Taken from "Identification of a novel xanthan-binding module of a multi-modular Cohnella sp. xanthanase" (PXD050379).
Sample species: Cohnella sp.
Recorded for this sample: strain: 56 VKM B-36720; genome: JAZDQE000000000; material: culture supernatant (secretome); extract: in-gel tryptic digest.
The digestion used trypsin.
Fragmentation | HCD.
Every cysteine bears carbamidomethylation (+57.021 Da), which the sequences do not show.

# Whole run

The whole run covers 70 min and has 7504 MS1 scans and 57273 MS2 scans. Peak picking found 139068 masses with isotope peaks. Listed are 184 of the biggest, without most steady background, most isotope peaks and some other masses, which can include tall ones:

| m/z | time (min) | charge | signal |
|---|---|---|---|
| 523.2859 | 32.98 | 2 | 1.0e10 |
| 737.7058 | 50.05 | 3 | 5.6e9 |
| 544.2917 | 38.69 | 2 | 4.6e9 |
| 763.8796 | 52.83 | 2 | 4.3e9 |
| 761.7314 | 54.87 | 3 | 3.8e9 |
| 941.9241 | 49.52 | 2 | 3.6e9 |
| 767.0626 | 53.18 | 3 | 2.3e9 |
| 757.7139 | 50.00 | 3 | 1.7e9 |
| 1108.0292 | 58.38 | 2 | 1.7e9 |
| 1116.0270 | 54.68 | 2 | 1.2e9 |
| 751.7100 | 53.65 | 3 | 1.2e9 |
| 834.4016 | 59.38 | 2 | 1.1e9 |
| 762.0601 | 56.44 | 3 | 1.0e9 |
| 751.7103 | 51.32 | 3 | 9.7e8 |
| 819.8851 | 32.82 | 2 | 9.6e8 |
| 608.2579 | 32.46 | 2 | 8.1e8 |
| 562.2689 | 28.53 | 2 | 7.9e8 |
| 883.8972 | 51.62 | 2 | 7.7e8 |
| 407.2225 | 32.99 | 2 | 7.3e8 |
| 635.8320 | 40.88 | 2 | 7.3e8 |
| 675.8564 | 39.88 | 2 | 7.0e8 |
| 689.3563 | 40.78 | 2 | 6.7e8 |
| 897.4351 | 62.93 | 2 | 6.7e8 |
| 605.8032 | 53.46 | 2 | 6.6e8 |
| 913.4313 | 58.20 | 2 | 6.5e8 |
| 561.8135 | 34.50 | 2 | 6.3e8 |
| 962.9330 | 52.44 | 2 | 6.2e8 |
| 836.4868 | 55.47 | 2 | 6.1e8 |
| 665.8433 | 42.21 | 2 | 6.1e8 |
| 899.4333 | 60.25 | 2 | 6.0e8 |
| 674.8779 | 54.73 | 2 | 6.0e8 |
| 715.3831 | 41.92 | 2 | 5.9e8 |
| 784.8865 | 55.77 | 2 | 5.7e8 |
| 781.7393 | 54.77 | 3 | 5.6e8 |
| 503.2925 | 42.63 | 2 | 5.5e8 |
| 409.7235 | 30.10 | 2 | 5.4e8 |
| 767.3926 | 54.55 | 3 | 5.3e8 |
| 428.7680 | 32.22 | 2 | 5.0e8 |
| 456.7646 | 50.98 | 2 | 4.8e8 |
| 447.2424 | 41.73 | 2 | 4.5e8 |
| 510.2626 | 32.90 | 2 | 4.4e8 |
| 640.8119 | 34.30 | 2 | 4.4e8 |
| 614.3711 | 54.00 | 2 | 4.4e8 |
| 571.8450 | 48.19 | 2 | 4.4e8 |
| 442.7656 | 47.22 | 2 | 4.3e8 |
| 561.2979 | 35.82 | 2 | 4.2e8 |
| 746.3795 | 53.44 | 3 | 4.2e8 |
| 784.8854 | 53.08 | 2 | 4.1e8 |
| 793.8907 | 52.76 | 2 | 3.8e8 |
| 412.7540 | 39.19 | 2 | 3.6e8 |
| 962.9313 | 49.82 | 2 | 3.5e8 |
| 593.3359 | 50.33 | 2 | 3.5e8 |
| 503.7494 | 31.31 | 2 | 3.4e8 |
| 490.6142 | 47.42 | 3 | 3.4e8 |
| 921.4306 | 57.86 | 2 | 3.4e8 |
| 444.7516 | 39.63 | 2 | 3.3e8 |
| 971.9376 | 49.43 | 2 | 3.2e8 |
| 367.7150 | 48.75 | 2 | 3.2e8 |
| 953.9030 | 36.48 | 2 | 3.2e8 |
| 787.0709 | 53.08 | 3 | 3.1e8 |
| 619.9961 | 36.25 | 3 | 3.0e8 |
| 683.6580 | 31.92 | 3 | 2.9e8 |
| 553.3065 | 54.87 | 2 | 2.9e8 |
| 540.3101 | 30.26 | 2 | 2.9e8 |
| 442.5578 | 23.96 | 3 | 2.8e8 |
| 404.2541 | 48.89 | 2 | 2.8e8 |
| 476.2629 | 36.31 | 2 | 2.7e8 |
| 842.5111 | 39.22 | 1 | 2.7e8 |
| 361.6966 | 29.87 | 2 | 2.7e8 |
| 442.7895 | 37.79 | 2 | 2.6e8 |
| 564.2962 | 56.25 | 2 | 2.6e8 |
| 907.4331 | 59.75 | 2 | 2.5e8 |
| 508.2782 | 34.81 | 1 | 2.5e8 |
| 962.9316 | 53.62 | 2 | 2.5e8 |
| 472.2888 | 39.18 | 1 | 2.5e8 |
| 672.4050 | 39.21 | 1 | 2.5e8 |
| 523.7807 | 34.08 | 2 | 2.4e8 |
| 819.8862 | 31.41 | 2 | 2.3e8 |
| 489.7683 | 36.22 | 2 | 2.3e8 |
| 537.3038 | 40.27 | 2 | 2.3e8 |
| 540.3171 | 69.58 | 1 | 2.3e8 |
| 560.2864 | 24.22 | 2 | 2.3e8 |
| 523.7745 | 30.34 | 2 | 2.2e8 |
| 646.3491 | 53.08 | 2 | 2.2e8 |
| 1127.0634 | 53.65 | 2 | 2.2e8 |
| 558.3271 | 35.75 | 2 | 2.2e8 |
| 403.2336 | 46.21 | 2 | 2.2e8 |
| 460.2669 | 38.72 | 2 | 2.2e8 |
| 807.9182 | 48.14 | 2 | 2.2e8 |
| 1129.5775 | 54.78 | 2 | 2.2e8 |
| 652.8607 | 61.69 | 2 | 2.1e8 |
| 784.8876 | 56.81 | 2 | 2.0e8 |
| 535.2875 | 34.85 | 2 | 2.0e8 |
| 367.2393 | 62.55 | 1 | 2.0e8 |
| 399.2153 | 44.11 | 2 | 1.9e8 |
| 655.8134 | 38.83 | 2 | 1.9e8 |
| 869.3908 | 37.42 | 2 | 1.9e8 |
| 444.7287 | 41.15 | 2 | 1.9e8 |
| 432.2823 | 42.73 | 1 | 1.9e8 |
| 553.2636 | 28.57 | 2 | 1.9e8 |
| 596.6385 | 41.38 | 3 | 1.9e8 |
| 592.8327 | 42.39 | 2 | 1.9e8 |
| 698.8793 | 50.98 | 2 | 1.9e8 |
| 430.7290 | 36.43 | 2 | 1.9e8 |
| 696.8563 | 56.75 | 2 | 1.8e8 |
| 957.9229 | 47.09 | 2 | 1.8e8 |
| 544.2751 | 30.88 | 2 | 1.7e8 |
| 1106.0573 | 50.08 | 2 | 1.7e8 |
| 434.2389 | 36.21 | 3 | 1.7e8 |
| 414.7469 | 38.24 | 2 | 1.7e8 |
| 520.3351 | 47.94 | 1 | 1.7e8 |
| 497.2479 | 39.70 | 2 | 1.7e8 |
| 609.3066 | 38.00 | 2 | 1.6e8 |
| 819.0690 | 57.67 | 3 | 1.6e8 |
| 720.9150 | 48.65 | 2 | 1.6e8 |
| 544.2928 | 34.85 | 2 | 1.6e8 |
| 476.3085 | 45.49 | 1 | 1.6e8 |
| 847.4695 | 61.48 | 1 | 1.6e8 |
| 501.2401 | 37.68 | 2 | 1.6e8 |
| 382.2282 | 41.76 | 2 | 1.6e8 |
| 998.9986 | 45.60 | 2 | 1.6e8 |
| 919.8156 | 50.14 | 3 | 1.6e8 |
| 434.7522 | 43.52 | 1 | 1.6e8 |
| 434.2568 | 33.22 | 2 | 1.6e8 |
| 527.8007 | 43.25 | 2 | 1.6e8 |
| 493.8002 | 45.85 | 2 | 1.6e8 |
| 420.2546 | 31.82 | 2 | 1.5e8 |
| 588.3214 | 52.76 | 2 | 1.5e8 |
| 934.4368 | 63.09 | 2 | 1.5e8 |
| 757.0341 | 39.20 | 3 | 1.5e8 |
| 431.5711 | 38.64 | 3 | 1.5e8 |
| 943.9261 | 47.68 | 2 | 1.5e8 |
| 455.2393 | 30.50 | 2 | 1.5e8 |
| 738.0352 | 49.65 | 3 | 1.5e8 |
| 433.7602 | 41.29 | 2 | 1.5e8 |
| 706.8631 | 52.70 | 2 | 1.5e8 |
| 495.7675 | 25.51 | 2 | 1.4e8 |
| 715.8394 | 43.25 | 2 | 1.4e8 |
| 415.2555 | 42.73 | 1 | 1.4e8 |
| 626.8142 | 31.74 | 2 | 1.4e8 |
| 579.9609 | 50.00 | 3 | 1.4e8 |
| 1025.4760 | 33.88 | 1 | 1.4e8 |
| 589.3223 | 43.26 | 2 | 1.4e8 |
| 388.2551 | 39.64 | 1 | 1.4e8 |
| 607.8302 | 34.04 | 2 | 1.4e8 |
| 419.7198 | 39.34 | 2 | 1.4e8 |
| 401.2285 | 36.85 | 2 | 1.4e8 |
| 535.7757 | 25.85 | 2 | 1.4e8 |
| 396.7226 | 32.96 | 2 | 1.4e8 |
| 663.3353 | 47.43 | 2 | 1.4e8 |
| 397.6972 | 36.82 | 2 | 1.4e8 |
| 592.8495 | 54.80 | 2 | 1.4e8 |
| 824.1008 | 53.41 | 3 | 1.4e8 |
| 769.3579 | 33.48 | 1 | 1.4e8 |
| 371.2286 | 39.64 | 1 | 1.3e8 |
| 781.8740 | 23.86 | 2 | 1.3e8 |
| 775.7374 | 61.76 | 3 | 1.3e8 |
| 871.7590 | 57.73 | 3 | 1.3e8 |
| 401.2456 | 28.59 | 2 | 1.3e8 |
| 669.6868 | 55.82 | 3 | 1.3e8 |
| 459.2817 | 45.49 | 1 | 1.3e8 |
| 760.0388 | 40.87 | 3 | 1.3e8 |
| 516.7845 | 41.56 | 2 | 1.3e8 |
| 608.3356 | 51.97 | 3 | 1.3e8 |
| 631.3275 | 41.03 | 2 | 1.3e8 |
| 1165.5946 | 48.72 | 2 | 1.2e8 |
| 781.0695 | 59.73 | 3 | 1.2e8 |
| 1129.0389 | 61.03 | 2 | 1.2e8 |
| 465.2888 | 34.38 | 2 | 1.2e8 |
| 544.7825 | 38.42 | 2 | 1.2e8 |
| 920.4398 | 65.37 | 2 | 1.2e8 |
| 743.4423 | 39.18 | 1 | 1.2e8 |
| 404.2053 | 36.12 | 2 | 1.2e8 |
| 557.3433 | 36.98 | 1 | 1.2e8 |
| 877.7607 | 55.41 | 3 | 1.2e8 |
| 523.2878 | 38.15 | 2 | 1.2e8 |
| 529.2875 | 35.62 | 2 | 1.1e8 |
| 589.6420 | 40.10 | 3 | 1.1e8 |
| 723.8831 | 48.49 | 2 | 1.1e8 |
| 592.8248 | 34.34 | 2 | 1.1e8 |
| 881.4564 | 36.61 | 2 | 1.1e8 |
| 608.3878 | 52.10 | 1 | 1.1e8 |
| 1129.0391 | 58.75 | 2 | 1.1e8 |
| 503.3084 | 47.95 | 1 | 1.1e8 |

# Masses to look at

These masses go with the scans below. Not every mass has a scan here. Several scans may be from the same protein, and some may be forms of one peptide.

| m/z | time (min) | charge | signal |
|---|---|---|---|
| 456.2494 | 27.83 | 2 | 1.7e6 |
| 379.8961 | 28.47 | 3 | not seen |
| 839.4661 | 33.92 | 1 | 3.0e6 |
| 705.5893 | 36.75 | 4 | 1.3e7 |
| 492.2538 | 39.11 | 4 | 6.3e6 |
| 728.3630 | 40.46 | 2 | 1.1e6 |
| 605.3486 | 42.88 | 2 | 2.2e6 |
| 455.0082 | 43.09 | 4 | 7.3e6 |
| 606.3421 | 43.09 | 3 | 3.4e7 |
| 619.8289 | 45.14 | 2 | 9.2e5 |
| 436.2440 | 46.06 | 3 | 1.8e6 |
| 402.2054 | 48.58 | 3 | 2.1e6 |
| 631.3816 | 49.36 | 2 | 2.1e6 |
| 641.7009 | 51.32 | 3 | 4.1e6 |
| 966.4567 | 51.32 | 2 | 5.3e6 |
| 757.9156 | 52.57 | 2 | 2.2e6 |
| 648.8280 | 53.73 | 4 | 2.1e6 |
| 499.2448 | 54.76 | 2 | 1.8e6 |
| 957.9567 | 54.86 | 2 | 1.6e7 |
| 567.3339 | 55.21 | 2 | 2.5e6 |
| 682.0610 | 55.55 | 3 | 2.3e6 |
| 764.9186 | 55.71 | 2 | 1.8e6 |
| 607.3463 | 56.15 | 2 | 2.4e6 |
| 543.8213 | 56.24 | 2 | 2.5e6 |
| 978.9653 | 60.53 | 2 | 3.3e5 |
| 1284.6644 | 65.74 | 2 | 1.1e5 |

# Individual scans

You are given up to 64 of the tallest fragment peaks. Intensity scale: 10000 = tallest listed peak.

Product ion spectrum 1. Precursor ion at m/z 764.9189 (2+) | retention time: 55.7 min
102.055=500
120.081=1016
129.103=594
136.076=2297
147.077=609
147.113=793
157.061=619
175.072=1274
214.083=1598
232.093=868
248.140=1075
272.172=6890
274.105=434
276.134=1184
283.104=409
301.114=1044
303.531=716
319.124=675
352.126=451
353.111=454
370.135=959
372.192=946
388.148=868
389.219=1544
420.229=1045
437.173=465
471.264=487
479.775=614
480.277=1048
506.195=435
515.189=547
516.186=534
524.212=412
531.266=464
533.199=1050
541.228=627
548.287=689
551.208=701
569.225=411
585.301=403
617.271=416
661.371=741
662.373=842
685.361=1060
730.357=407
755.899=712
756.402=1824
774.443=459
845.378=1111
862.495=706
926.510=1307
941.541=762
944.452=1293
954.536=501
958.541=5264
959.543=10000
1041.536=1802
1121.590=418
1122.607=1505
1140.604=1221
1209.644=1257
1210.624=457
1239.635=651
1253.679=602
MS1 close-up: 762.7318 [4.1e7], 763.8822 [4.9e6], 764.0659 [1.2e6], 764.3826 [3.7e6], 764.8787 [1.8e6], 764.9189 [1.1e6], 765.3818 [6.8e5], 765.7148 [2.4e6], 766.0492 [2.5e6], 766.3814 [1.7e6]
Call: QFLVDGLAGIQDPR, 90%
Fragment ions:
ion	m/z
y2+	272.172
y6+	685.361
y7+	756.402
y9+	926.510
y10+	1041.536
y11+	1140.604
y12+	1253.679
b2+	276.134
b3+	389.219
b3-NH3+	372.192
b4-NH3+	471.264
b5-H2O+	585.301
b12-H2O+	1239.635
a2+	248.140
parent-H2O++	755.899
imm(F)	120.081
Probable second peptide in the scan: SSGSSYPSLLQCLK [z=2] - y1+ 147.113, b2+ 175.072, b3+ 232.093, b4+ 319.124, y3+ 420.229, y4+ 548.287, b6+ 569.225, y5+ 661.371, y8+ 958.541

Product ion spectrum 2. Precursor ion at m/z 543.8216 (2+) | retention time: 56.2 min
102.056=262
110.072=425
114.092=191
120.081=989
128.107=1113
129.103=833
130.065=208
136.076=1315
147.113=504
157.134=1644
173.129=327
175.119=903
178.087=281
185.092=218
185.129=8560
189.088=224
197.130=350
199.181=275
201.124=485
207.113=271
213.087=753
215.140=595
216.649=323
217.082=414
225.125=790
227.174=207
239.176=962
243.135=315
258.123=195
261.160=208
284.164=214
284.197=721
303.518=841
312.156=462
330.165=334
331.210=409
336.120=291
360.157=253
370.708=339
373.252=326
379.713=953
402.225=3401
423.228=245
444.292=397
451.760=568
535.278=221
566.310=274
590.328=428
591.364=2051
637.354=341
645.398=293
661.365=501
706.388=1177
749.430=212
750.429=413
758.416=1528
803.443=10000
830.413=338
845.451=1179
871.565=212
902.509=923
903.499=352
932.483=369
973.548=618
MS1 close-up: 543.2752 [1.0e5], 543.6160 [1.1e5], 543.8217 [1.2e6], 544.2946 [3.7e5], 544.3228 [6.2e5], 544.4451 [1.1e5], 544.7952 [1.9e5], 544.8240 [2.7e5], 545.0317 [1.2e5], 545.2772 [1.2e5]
Call: IAVPDFIGVR, 99%
Fragment ions:
ion	m/z
y1+	175.119
y3+	331.210
y4+	444.292
y5+	591.364
y6+	706.388
y7+	803.443
y7++	402.225
y8+	902.509
y8++	451.760
y9+	973.548
b2+	185.129
b3+	284.197
a2+	157.134
PD-CO internal	185.092
VP internal	197.130
PD internal	213.087
FI internal	261.160
VPD internal	312.156
PDF internal	360.157
imm(F)	120.081

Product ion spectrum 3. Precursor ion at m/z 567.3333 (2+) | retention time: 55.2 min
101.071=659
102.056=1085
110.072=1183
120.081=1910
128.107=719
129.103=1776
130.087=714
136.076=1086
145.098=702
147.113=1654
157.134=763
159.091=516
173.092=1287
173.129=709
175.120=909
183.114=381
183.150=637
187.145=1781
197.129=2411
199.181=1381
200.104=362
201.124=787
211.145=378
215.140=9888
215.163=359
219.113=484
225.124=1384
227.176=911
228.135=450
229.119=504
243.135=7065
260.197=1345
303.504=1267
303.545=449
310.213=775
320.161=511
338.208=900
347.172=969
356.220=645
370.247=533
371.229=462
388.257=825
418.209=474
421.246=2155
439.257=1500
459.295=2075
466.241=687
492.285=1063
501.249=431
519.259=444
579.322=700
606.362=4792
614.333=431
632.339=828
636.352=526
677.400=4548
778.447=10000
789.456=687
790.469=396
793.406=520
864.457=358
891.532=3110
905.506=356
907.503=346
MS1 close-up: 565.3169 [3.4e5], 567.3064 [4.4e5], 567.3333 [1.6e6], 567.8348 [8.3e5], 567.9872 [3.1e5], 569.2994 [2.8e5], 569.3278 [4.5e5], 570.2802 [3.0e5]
Call: ELITAFAQLK, 99%
Fragment ions:
ion	m/z
y1+	147.113
y2+	260.197
y3+	388.257
y4+	459.295
y5+	606.362
y6+	677.400
y7+	778.447
y8+	891.532
b2+	243.135
b3+	356.220
y1-H2O+	129.103
y1-NH3+	130.087
y3-H2O+	370.247
y3-NH3+	371.229
b2-H2O+	225.124
b3-H2O+	338.208
b4-H2O+	439.257
a1+	102.056
a2+	215.140
TA-CO internal	145.098
TA internal	173.092
LI-CO internal	199.181
AQ internal	200.104
AF internal	219.113
LI internal	227.176
TAF internal	320.161
FAQ internal	347.172
AFAQ internal	418.209
imm(Q)	101.071
imm(F)	120.081

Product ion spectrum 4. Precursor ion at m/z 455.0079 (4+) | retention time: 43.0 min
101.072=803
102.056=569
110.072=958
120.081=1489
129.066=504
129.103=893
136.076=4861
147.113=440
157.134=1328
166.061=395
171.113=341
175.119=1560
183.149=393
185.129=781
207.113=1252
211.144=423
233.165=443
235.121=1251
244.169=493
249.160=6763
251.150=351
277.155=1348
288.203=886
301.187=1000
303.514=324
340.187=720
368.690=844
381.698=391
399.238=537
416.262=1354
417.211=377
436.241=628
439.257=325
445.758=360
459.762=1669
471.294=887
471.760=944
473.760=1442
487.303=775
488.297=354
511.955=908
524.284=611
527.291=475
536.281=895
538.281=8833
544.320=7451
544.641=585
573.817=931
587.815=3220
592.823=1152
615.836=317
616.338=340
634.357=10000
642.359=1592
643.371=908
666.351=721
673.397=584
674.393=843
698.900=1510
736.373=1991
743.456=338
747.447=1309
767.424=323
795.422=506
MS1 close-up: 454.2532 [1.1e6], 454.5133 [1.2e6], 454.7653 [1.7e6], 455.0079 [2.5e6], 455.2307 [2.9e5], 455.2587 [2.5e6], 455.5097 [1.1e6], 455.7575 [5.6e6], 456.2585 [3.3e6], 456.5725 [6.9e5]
Call: RIEAEHPIEVVGAQLR, 99%
Fragment ions:
ion	m/z
y1+	175.119
y2+	288.203
y3+	416.262
y4+	487.303
y5+	544.320
b3+	399.238
b6+	736.373
b6++	368.690
b8++	473.760
b9++	538.281
b10++	587.815
y5-NH3+	527.291
PIE internal	340.187
PIEV internal	439.257
imm(Q)	101.072
imm(E)	102.056
imm(H)	110.072

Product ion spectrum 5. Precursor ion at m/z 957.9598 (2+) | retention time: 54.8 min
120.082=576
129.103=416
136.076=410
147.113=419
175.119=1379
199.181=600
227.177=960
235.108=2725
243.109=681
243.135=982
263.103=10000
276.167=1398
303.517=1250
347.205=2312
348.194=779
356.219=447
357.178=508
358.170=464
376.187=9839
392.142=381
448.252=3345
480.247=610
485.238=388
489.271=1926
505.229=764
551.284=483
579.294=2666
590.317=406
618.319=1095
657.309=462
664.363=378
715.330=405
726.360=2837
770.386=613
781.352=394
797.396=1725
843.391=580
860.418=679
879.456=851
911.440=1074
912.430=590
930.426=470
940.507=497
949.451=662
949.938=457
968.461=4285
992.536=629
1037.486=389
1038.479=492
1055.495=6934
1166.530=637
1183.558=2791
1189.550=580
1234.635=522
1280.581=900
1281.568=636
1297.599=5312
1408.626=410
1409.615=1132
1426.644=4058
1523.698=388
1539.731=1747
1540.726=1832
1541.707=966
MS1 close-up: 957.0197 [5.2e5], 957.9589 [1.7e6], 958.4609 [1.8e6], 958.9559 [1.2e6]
Call: DFILENQSGNAFMTATR, 99%
Fragment ions:
ion	m/z
y1+	175.119
y2+	276.167
y3+	347.205
y4+	448.252
y5+	579.294
y6+	726.360
y7+	797.396
y8+	911.440
y9+	968.461
y10+	1055.495
y11+	1183.558
y12+	1297.599
y13+	1426.644
y14+	1539.731
b2+	263.103
b3+	376.187
b4+	489.271
b5+	618.319
b7+	860.418
b11+	1189.550
y10-H2O+	1037.486
y10-NH3+	1038.479
y11-NH3+	1166.530
y12-NH3+	1280.581
y13-H2O+	1408.626
y13-NH3+	1409.615
b6-NH3+	715.330
b7-NH3+	843.391
b8-NH3+	930.426
a2+	235.108
a3+	348.194
a5+	590.317
parent-NH3++	949.451
IL-CO internal	199.181
IL internal	227.177
NQ internal	243.109
LE internal	243.135
ILE internal	356.219
LEN internal	357.178
LENQ internal	485.238
imm(F)	120.082
y14+ iso1	1540.726

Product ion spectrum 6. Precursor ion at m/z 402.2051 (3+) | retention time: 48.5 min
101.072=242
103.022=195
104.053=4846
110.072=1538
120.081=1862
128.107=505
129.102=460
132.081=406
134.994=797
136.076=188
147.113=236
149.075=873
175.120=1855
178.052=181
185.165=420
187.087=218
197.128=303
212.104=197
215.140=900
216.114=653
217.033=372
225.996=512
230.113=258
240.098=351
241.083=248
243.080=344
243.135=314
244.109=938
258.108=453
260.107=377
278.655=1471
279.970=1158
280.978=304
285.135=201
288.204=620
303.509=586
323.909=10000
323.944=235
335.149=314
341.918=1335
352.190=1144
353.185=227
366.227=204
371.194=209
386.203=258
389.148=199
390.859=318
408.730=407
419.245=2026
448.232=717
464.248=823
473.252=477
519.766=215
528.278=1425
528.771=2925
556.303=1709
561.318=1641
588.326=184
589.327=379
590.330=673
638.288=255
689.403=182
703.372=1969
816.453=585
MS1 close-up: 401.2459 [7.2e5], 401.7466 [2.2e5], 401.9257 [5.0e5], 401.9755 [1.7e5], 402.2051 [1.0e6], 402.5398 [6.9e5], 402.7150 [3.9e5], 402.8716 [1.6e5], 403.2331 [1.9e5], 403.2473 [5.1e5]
Call: MQEIFHMIR, 99%
Fragment ions:
ion	m/z
y1+	175.120
y2+	288.204
y3+	419.245
y4+	556.303
y4++	278.655
y5+	703.372
y5++	352.190
y6+	816.453
y6++	408.730
y7++	473.252
b2+	260.107
b3+	389.148
y7-H2O++	464.248
y8-H2O++	528.278
y8-NH3++	528.771
b2-NH3+	243.080
EI-CO internal	215.140
QE-CO internal	230.113
QE-H2O internal	240.098
EI internal	243.135
QE internal	258.108
FH internal	285.135
QEI-H2O internal	353.185
QEI internal	371.194
imm(Q)	101.072
imm(M)	104.053
imm(H)	110.072
imm(F)	120.081

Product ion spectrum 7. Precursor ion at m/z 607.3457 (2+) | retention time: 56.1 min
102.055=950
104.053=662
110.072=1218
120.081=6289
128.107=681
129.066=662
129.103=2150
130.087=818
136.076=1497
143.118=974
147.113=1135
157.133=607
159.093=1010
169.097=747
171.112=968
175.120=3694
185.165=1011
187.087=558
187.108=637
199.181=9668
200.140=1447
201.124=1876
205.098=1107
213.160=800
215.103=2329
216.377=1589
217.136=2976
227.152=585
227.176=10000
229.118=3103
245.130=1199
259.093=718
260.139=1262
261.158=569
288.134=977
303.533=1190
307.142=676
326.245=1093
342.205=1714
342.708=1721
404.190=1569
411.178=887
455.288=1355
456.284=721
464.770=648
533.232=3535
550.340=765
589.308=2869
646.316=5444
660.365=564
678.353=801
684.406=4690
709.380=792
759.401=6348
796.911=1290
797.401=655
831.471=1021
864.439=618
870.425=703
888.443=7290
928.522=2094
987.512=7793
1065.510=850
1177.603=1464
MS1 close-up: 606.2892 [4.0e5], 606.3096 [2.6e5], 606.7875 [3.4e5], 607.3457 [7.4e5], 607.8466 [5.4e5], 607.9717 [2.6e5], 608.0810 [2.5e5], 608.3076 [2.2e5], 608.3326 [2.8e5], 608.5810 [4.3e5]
Call: LLVELLENDR, 99%
Fragment ions:
ion	m/z
y1+	175.120
y3+	404.190
y4+	533.232
y5+	646.316
y6+	759.401
y7+	888.443
y8+	987.512
b2+	227.176
b3+	326.245
b4+	455.288
y7-H2O+	870.425
a2+	199.181
LV-CO internal	185.165
VE-CO internal	201.124
LV internal	213.160
VE internal	229.118
LVE internal	342.205
imm(E)	102.055

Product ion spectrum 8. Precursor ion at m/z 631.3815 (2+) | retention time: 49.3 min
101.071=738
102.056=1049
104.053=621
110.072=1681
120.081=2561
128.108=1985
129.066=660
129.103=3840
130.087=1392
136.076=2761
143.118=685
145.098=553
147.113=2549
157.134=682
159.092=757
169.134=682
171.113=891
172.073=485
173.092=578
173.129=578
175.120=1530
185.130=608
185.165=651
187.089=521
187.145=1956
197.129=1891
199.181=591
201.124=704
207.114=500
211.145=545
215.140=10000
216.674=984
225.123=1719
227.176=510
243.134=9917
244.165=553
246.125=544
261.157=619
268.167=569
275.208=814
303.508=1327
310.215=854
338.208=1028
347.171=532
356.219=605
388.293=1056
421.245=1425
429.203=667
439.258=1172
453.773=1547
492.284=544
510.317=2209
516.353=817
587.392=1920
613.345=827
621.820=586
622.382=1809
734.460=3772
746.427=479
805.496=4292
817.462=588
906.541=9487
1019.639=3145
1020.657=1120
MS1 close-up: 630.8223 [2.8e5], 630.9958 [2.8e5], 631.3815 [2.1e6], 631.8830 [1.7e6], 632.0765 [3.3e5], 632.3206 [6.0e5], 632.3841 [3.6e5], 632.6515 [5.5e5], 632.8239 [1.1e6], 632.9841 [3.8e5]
Against scan 3, the neutral mass is about 128.10 Da heavier. Recurring here: scan 3's b2+, b3+ and y1+. Shifted by that mass: that scan's y2+ to 388.293 (y3+ here), y3+ to 516.353 (y4+ here), y4+ to 587.392 (y5+ here), y5+ to 734.460 (y6+ here), y6+ to 805.496 (y7+ here).
Call: ELITAFAQLKK, 99%
Fragment ions:
ion	m/z
y1+	147.113
y2+	275.208
y3+	388.293
y4+	516.353
y5+	587.392
y6+	734.460
y7+	805.496
y8+	906.541
y8++	453.773
y9+	1019.639
y9++	510.317
b2+	243.134
b3+	356.219
y1-H2O+	129.103
y1-NH3+	130.087
b2-H2O+	225.123
b3-H2O+	338.208
b4-H2O+	439.258
a1+	102.056
a2+	215.140
parent-H2O++	622.382
TA-CO internal	145.098
TA internal	173.092
LI-CO internal	199.181
LI internal	227.176
FAQ internal	347.171
imm(Q)	101.071
imm(F)	120.081

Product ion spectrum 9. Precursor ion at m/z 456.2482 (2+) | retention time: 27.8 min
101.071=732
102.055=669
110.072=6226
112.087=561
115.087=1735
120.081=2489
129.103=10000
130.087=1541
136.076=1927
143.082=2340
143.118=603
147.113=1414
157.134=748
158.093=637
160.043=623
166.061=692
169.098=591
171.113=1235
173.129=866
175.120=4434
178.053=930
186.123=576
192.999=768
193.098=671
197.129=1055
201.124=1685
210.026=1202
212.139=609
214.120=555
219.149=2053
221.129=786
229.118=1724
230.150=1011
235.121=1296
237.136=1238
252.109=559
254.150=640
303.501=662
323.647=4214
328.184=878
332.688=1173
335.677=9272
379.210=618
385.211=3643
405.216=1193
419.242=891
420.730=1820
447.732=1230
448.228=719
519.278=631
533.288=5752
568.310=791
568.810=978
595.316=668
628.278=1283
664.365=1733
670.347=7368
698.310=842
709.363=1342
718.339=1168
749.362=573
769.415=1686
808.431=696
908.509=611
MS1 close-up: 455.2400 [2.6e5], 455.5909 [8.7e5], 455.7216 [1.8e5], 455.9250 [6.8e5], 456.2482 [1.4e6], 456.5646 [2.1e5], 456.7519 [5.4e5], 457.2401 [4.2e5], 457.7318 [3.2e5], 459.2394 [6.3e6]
Call: AAVHNLMR, 99%
Fragment ions:
ion	m/z
y1+	175.120
y3+	419.242
y4+	533.288
y5+	670.347
y5++	335.677
y6+	769.415
y6++	385.211
y7++	420.730
b2+	143.082
b4+	379.210
y1-NH3+	158.093
a2+	115.087
parent-NH3++	447.732
AV-CO internal	143.118
AV internal	171.113
VH internal	237.136
HN internal	252.109
imm(H)	110.072
imm(R-NH3)	112.087

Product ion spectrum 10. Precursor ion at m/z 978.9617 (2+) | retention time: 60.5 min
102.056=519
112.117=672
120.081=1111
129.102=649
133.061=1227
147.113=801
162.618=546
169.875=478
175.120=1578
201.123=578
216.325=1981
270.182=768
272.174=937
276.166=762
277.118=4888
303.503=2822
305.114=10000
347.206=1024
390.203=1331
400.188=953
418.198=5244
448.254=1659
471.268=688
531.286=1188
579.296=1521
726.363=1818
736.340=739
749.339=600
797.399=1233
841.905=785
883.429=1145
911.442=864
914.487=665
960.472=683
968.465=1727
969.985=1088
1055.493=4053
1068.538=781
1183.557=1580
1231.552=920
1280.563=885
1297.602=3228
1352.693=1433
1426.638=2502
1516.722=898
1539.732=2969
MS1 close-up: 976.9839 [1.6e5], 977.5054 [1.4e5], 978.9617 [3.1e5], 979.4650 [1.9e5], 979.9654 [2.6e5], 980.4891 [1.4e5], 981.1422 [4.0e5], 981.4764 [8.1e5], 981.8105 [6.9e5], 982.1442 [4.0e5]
Against scan 5, this peptide measures about 42.00 Da heavier. Shared peaks include that scan's y7+, y8+, y9+, y10+, y11+, y12+, y13+ and y14+. Shifted by that mass: scan 5's b2+ to 305.114, b3+ to 418.198, b4+ to 531.286, b11+ to 1231.552.
Call: [Acetyl]-DFILENQSGNAFMTATR, 85%; or none of these, 15%
Fragment ions:
ion	m/z
y1+	175.120
y2+	276.166
y3+	347.206
y4+	448.254
y5+	579.296
y6+	726.363
y7+	797.399
y8+	911.442
y9+	968.465
y10+	1055.493
y11+	1183.557
y12+	1297.602
y13+	1426.638
y14+	1539.732
b2+	305.114
b3+	418.198
b4+	531.286
b11+	1231.552
y12-NH3+	1280.563
b3-H2O+	400.188
a2+	277.118
a3+	390.203
imm(E)	102.056
imm(F)	120.081

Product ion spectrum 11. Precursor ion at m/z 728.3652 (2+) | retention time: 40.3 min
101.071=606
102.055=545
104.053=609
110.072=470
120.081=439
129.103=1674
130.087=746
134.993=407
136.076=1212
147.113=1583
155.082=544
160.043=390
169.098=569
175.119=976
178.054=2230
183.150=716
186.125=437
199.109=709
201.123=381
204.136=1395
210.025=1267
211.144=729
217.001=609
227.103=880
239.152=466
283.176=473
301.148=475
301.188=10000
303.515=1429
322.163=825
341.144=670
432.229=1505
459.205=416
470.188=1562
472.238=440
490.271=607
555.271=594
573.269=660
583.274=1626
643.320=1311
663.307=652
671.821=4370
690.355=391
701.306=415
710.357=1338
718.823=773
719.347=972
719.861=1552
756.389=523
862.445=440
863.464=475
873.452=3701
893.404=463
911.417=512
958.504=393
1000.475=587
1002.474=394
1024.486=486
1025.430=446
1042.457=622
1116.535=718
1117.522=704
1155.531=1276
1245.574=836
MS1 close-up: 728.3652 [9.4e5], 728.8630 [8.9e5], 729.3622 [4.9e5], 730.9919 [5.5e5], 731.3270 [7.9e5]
Call: IPENEPGSSIMPGK, 99%
Fragment ions:
ion	m/z
y1+	147.113
y2+	204.136
y3+	301.188
y4+	432.229
y9+	873.452
y10+	1002.474
y11+	1116.535
y12+	1245.574
y13++	671.821
b2+	211.144
b5+	583.274
b9+	911.417
b10+	1024.486
b11+	1155.531
y1-H2O+	129.103
y1-NH3+	130.087
y2-H2O+	186.125
y3-H2O+	283.176
b6-NH3+	663.307
b9-H2O+	893.404
a2+	183.150
parent-H2O++	719.347
parent-NH3++	719.861
PG internal	155.082
PE-CO internal	199.109
SI internal	201.123
PE internal	227.103
PEN internal	341.144
PENE internal	470.188
PGSSIM internal	573.269
imm(E)	102.055
imm(M)	104.053

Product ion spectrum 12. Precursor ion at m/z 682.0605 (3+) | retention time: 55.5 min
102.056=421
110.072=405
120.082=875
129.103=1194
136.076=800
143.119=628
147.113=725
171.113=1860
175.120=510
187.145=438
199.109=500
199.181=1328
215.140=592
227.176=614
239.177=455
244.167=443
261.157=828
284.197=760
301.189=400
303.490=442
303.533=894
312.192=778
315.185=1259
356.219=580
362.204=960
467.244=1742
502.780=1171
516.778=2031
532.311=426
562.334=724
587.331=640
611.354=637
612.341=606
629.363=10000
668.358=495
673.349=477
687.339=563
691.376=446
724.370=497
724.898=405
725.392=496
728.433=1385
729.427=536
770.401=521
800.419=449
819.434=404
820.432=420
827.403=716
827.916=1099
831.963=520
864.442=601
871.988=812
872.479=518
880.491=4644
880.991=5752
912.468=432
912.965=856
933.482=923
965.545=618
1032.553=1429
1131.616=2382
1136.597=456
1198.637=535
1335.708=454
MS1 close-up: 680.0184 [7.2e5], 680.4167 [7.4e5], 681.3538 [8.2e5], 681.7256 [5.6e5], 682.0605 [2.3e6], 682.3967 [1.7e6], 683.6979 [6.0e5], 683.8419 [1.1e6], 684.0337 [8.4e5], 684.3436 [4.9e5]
Call: LGIPTLLHEQNVVPGLTNK selected as M+1, 99%
Fragment ions:
ion	m/z
y1+	147.113
y2+	261.157
y3+	362.204
y5+	532.311
y6+	629.363
y6++	315.185
y7+	728.433
y11+	1198.637
y12+	1335.708
y12++	668.358
y13++	724.898
y15++	831.963
y16++	880.491
y16+++	587.331
y18++	965.545
b2+	171.113
b3+	284.197
y1-H2O+	129.103
y6-H2O+	611.354
y6-NH3+	612.341
a2+	143.119
TL-CO internal	187.145
PT internal	199.109
LL-CO internal	199.181
TL internal	215.140
LL internal	227.176
IPT internal	312.192
PTLLH internal	562.334
PTLLHE internal	691.376
imm(E)	102.056
imm(H)	110.072
y16++ iso1	880.991

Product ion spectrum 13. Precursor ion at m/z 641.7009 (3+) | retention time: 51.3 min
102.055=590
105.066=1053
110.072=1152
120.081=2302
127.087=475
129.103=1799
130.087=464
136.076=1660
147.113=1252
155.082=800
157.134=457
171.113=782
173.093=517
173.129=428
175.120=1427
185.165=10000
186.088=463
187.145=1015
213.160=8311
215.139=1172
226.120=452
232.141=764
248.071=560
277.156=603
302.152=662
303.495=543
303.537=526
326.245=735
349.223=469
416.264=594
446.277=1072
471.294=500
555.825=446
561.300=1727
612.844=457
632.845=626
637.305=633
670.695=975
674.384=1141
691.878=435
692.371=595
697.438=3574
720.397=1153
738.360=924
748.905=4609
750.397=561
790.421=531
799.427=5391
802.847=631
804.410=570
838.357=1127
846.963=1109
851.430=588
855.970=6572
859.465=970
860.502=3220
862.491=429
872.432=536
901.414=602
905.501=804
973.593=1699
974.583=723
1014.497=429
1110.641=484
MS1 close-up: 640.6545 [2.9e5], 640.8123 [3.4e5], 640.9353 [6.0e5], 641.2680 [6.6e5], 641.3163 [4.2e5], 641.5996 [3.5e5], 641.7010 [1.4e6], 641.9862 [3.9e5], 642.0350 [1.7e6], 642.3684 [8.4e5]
Call: IVLTGGGTGGHIYPALAIGR, 99%
Fragment ions:
ion	m/z
y1+	175.120
y2+	232.141
y4+	416.264
y7+	697.438
y7++	349.223
y8+	860.502
y9+	973.593
y10+	1110.641
y10++	555.825
y12++	612.844
y14++	691.878
y15++	720.397
y16++	748.905
y17++	799.427
y18++	855.970
y19++	905.501
b2+	213.160
b3+	326.245
y17-H2O++	790.421
y18-H2O++	846.963
a2+	185.165
IG internal	171.113
LT-CO internal	187.145
LT internal	215.139
IY internal	277.156
imm(H)	110.072
imm(Y)	136.076

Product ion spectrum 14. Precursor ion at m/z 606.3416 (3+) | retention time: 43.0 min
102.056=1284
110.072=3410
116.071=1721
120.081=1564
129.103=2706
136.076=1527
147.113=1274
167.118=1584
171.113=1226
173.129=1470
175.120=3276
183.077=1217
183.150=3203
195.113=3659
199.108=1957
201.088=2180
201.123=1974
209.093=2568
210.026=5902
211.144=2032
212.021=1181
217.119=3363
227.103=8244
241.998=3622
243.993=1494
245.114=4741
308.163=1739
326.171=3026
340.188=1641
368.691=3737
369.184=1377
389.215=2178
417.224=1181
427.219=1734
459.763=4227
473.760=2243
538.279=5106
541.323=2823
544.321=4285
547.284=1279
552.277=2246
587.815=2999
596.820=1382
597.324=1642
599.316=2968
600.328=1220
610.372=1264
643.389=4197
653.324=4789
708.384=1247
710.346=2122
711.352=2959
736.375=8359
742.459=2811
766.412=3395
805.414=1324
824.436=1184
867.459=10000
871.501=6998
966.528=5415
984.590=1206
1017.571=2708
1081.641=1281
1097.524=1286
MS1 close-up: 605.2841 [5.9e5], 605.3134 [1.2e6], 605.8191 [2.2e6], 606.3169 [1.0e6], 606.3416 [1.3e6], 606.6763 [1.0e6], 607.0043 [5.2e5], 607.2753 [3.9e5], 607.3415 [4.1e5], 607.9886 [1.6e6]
Same neutral mass as scan 4, at another charge and at about the same time. Recurring here: scan 4's b6+, b6++, b8++, b9++, b10++, y1+ and y5+.
Call: RIEAEHPIEVVGAQLR, 99%
Fragment ions:
ion	m/z
y1+	175.120
y5+	544.321
y6+	643.389
y7+	742.459
y8+	871.501
y9+	984.590
y10+	1081.641
y10++	541.323
b5+	599.316
b6+	736.375
b6++	368.691
b8++	473.760
b9++	538.279
b10++	587.815
a6+	708.384
PIE internal	340.188
imm(E)	102.056
imm(H)	110.072

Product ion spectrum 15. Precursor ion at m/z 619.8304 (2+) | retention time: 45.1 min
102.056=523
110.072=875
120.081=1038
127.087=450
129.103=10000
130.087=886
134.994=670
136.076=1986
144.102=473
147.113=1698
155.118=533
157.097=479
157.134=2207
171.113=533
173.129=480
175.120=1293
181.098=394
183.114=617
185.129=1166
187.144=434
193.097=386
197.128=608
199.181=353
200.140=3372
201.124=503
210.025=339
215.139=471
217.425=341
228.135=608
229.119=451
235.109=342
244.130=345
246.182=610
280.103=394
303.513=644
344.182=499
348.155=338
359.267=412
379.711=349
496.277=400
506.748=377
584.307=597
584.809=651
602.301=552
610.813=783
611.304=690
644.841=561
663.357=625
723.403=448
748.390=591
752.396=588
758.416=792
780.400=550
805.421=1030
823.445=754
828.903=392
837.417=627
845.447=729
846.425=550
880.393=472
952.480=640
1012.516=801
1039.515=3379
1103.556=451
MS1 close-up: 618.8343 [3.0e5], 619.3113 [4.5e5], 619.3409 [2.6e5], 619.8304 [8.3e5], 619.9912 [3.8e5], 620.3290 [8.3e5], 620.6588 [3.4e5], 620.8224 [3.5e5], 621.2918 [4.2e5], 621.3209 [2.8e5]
Call: AKSEAFMDIVK, 99%
Fragment ions:
ion	m/z
y1+	147.113
y2+	246.182
y3+	359.267
y6+	752.396
y7+	823.445
y8+	952.480
y9+	1039.515
y10++	584.307
b2+	200.140
b5++	244.130
b8+	880.393
y1-H2O+	129.103
y1-NH3+	130.087
y7-H2O+	805.421
b2-NH3+	183.114
parent-H2O++	610.813
parent-NH3++	611.304
EAF internal	348.155
imm(E)	102.056
imm(F)	120.081
y10++ iso1	584.809

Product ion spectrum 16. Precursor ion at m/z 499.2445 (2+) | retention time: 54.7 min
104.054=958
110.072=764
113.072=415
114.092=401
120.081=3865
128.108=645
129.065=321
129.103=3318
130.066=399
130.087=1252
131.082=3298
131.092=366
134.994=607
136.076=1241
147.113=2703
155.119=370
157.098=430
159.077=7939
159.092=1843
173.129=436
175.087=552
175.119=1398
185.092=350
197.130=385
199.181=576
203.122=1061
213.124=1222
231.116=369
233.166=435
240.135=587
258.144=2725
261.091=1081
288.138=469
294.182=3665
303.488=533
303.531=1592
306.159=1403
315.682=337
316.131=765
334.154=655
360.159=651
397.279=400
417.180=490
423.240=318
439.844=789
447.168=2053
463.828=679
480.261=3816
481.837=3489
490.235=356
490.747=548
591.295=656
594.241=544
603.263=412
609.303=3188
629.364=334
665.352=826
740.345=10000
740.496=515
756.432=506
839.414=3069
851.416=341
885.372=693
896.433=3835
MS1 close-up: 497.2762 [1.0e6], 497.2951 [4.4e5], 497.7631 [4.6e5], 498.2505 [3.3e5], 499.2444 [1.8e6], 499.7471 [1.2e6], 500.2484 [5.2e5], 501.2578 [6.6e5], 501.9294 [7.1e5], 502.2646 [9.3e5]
Call: TGVMEWFK, 99%
Fragment ions:
ion	m/z
y1+	147.113
y2+	294.182
y3+	480.261
y4+	609.303
y5+	740.345
y6+	839.414
y7+	896.433
b2+	159.077
b3+	258.144
y1-H2O+	129.103
y1-NH3+	130.087
y4-H2O+	591.295
b3-H2O+	240.135
a2+	131.082
parent-H2O++	490.235
GV internal	157.098
VM-CO internal	203.122
VM internal	231.116
ME internal	261.091
GVM internal	288.138
WF-CO internal	306.159
EW internal	316.131
WF internal	334.154
VME internal	360.159
GVME internal	417.180
MEW internal	447.168
MEWF internal	594.241
imm(M)	104.054
imm(F)	120.081
imm(W)	159.092
y1-NH3+ iso1	131.092

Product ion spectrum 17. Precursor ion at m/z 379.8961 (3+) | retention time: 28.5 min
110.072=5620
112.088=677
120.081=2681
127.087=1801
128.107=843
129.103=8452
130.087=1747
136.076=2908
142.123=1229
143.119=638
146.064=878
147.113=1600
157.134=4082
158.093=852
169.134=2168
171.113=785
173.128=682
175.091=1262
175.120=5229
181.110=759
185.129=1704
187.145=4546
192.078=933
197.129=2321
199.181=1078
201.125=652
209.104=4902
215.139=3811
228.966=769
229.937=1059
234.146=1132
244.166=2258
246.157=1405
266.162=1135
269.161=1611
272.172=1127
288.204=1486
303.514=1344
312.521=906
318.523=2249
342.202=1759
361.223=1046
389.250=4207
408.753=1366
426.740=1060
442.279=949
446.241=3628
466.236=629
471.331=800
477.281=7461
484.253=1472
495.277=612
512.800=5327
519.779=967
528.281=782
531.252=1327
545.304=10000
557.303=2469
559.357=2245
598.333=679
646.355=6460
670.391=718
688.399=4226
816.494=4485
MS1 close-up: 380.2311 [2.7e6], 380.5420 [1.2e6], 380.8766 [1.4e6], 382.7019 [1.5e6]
Call: LAHKEGLTLR, 99%
Fragment ions:
ion	m/z
y1+	175.120
y2+	288.204
y3+	389.250
y5+	559.357
y6+	688.399
y7+	816.494
y7++	408.753
y8++	477.281
y8+++	318.523
y9++	512.800
y9+++	342.202
b2+	185.129
y1-NH3+	158.093
y6-H2O+	670.391
a2+	157.134
imm(H)	110.072
imm(R-NH3)	112.088

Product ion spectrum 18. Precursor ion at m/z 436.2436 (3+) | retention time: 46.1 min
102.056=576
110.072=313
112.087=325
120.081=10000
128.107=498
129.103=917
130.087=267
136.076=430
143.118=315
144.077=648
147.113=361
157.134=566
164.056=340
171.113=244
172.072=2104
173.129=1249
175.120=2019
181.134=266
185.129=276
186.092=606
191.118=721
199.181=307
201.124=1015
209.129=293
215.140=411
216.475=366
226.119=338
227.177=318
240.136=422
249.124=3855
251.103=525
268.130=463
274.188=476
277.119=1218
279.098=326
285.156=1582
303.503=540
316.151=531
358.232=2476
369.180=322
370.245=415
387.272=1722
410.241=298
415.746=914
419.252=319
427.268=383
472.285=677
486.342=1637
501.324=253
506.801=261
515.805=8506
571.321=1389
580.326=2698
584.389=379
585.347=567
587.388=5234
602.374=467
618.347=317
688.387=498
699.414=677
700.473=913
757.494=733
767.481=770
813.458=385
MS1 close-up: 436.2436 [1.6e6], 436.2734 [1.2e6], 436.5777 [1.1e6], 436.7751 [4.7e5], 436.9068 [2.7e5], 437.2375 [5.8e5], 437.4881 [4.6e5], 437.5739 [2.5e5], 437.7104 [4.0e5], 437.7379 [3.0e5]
Call: FESIDITGIRR, 99%
Fragment ions:
ion	m/z
y1+	175.120
y4+	501.324
y5+	602.374
y6++	358.232
y7++	415.746
y8++	472.285
y9++	515.805
y10++	580.326
b2+	277.119
y5-NH3+	585.347
y7-NH3+	813.458
y9-H2O++	506.801
y10-H2O++	571.321
a2+	249.124
GI-CO internal	143.118
GI internal	171.113
SI-CO internal	173.129
SI internal	201.124
IT internal	215.140
SID internal	316.151
imm(E)	102.056
imm(R-NH3)	112.087
imm(F)	120.081
Probable second peptide in the scan: NGLTVLVR [z=2] - b2+ 172.072, y2+ 274.188, b3+ 285.156, y3+ 387.272, y4+ 486.342, y5+ 587.388, y6+ 700.473, y7+ 757.494

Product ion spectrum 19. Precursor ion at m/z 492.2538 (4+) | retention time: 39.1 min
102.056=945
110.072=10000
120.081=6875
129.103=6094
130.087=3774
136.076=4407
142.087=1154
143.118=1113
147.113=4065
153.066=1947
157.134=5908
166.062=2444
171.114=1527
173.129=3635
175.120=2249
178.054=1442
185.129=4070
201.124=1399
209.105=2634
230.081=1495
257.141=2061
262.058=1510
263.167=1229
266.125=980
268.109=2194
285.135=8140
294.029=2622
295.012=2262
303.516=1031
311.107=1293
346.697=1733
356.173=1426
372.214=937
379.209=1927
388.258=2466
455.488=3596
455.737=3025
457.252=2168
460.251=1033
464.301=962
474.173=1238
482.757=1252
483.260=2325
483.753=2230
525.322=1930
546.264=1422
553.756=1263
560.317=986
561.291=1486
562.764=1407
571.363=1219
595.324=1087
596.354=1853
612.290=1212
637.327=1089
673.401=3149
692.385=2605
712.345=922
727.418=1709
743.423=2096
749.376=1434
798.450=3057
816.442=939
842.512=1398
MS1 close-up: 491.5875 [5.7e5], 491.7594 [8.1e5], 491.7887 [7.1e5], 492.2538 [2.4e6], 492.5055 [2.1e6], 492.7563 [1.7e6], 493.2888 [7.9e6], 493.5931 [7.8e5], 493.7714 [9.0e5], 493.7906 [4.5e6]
Call: FHALTSHDQSVFAHGALK, 99%
Fragment ions:
ion	m/z
y1+	147.113
y4+	388.258
y5+	525.322
y6+	596.354
y7+	743.423
y7++	372.214
y14++	749.376
y16+++	561.291
y17++++	455.488
b2+	285.135
b3+	356.173
b10++	562.764
b11++	612.290
y1-H2O+	129.103
y1-NH3+	130.087
b10-H2O++	553.756
b13-H2O++	712.345
a2+	257.141
AHG internal	266.125
HGAL internal	379.209
imm(H)	110.072
imm(F)	120.081
y17++++ iso1	455.737

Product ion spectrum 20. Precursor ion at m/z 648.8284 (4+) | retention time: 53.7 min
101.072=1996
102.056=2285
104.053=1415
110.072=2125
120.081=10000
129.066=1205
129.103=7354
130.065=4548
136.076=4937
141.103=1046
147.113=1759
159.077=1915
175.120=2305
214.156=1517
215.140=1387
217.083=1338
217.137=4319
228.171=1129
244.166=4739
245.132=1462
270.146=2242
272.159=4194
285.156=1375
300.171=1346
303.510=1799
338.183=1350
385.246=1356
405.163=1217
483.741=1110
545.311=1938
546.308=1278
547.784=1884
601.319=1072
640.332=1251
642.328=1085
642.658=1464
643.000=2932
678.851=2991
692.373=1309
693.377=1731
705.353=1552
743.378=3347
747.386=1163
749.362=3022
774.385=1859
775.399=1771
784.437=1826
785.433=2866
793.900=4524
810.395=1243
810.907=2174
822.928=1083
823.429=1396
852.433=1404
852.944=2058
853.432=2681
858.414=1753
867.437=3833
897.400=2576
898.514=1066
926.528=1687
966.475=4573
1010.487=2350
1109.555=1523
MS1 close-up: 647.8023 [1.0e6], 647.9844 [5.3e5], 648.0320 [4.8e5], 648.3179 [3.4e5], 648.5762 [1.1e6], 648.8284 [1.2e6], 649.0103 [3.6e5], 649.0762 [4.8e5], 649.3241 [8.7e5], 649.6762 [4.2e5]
Call: TGLLTDEQFTEYVKPEDMIHPK selected as M+1, 99%
Fragment ions:
ion	m/z
y1+	147.113
y2+	244.166
y8+	966.475
y8++	483.741
y9++	547.784
y11++	678.851
y12++	743.378
y13++	793.900
y14++	867.437
b2+	159.077
b3+	272.159
b4+	385.246
b6+	601.319
b8+	858.414
y1-H2O+	129.103
b15-H2O++	852.944
b15-NH3++	853.432
LT internal	215.140
TD internal	217.083
MI-CO internal	217.137
VK internal	228.171
MI internal	245.132
imm(Q)	101.072
imm(E)	102.056
imm(M)	104.053
imm(H)	110.072
imm(F)	120.081
imm(Y)	136.076

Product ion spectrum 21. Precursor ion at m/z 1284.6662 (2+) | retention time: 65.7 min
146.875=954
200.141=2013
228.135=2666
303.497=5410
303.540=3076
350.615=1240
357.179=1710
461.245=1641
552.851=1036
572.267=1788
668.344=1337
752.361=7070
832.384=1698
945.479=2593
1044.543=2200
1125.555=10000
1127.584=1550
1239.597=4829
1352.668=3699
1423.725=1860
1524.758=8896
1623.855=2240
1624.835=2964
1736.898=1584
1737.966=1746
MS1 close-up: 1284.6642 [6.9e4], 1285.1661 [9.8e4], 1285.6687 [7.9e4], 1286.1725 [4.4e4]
Call: NLEQSLM[Oxidation]LVTALNPYIGYENAAK, 99%
Fragment ions:
ion	m/z
y7+	752.361
y10+	1125.555
y11+	1239.597
y12+	1352.668
y13+	1423.725
y14+	1524.758
y15+	1623.855
y16+	1736.898
b2+	228.135
b3+	357.179
b5+	572.267
b7+	832.384
b8+	945.479
b9+	1044.543
y12-NH3++	668.344
b10-H2O+	1127.584
a2+	200.141
SLM[Oxidation]L internal	461.245

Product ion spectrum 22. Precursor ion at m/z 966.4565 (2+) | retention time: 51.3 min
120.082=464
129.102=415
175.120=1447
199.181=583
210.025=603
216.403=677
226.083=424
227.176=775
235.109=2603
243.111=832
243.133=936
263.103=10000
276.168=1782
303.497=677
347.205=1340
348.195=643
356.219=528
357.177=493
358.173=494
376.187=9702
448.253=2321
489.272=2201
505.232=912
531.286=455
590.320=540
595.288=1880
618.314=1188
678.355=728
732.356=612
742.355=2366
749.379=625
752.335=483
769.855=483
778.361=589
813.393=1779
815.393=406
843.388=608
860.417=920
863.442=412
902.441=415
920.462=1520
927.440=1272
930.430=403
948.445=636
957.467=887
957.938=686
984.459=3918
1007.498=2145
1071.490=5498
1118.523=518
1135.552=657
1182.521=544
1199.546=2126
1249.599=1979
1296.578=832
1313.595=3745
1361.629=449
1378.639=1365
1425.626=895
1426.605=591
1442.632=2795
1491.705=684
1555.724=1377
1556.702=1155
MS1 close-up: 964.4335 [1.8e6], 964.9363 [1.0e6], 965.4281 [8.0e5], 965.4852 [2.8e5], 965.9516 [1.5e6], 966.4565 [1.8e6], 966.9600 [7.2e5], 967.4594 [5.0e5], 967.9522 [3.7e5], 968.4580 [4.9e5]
Call: DFILENQSGNAFM[Oxidation]TATR selected as M+1, 99%
Fragment ions:
ion	m/z
y1+	175.120
y2+	276.168
y3+	347.205
y4+	448.253
y5+	595.288
y6+	742.355
y7+	813.393
y8+	927.440
y9+	984.459
y10+	1071.490
y11+	1199.546
y12+	1313.595
y13+	1442.632
y14+	1555.724
y14++	778.361
b2+	263.103
b3+	376.187
b4+	489.272
b5+	618.314
b6+	732.356
b7+	860.417
b10+	1118.523
y5-CH4SO+	531.286
y6-CH4SO+	678.355
y8-CH4SO+	863.442
y9-CH4SO+	920.462
y10-CH4SO+	1007.498
y11-CH4SO+	1135.552
y11-NH3+	1182.521
y12-CH4SO+	1249.599
y13-CH4SO+	1378.639
y14-NH3++	769.855
b3-H2O+	358.173
b7-NH3+	843.388
b8-NH3+	930.430
a2+	235.109
a3+	348.195
a5+	590.320
IL-CO internal	199.181
IL internal	227.176
NQ internal	243.111
LE internal	243.133
ILE internal	356.219
LEN internal	357.177
imm(F)	120.082

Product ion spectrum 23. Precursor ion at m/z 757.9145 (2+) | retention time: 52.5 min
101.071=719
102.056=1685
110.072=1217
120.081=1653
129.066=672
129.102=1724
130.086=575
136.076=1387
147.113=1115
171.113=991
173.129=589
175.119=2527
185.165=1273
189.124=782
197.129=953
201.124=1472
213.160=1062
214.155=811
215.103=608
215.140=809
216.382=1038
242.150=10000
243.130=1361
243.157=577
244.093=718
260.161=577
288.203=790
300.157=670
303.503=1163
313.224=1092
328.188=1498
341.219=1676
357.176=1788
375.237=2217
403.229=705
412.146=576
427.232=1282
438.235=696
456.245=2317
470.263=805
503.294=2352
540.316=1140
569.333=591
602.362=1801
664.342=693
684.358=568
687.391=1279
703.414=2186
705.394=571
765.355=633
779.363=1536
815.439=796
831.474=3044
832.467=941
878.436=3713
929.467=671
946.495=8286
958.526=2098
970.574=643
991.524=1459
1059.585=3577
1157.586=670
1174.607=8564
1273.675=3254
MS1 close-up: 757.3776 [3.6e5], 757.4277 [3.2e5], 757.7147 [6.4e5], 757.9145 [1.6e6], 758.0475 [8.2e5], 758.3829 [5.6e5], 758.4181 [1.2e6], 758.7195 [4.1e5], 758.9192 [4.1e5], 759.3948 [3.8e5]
Call: GAIVDIDQTVQSIR, 99%
Fragment ions:
ion	m/z
y1+	175.119
y2+	288.203
y3+	375.237
y4+	503.294
y5+	602.362
y6+	703.414
y7+	831.474
y8+	946.495
y9+	1059.585
y10+	1174.607
y11+	1273.675
b2+	129.066
b3+	242.150
b4+	341.219
b5+	456.245
b6+	569.333
b7+	684.358
y8-NH3+	929.467
y10-NH3+	1157.586
b5-H2O+	438.235
a2+	101.071
a3+	214.155
a4+	313.224
TV-CO internal	173.129
IV-CO internal	185.165
TV internal	201.124
IV internal	213.160
VD internal	215.103
DQ internal	244.093
IVD internal	328.188
IDQ internal	357.176

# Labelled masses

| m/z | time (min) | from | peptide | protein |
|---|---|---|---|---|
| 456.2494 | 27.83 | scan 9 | AAVHNLMR | ftsA |
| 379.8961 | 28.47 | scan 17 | LAHKEGLTLR | fumC |
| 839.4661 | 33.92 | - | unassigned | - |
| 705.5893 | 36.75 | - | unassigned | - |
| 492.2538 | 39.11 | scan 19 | FHALTSHDQSVFAHGALK | fumC |
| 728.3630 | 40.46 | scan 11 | IPENEPGSSIMPGK | fumC |
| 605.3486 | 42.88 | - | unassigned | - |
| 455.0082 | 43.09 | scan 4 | RIEAEHPIEVVGAQLR | ilvC |
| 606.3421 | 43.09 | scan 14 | RIEAEHPIEVVGAQLR | ilvC |
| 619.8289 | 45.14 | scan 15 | AKSEAFMDIVK | fumC |
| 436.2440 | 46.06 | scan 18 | FESIDITGIRR | murG |
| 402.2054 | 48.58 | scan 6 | MQEIFHMIR | ftsA |
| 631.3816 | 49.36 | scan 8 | ELITAFAQLKK | fumC |
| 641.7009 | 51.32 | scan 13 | IVLTGGGTGGHIYPALAIGR | murG |
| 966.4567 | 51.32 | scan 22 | DFILENQSGNAFM[Oxidation]TATR selected as M+1 | ilvC |
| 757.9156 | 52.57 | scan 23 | GAIVDIDQTVQSIR | ftsA |
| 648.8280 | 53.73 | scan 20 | TGLLTDEQFTEYVKPEDMIHPK selected as M+1 | fumC |
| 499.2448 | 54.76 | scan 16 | TGVMEWFK | ftsA |
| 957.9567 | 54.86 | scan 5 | DFILENQSGNAFMTATR | ilvC |
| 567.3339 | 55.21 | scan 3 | ELITAFAQLK | fumC |
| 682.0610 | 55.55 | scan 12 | LGIPTLLHEQNVVPGLTNK selected as M+1 | murG |
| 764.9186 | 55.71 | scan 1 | QFLVDGLAGIQDPR | ftsA |
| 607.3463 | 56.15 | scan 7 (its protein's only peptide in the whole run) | LLVELLENDR | VOC family protein (A0ABT6TNV5) (rests on one peptide) |
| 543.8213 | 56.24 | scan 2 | IAVPDFIGVR | ftsA |
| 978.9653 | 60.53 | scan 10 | [Acetyl]-DFILENQSGNAFMTATR | ilvC |
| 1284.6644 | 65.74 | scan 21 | NLEQSLM[Oxidation]LVTALNPYIGYENAAK | fumC |

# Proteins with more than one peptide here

- Scans 1, 2, 6, 9, 16 and 23: 6 peptides of Cell division protein FtsA (ftsA, A0ABT6TKV4, Cohnella hashimotonis). These scans cover residues 45-58, 132-145, 164-171, 299-307, 348-357 and 401-408 of its 415 residues.
- Scans 3, 8, 11, 15, 17, 19, 20 and 21: 8 peptides of Fumarate hydratase class II (fumC, A0ABT6TTG7, Cohnella hashimotonis). These scans cover residues 42-52, 171-181, 264-281, 310-323, 400-422, 426-435 and 441-462 of its 463 residues.
- Scans 4, 5, 10, 14 and 22: 2 peptides of Ketol-acid reductoisomerase (NADP(+)) (ilvC, A0ABT6TK08, Cohnella hashimotonis). These scans cover residues 290-322 of its 330 residues.
- Scans 12, 13 and 18: 3 peptides of UDP-N-acetylglucosamine--N-acetylmuramyl-(pentapeptide) pyrophosphoryl-undecaprenol N-acetylglucosamine transferase (murG, A0ABT6TI88, Cohnella hashimotonis). These scans cover residues 3-22, 54-64 and 114-132 of its 369 residues.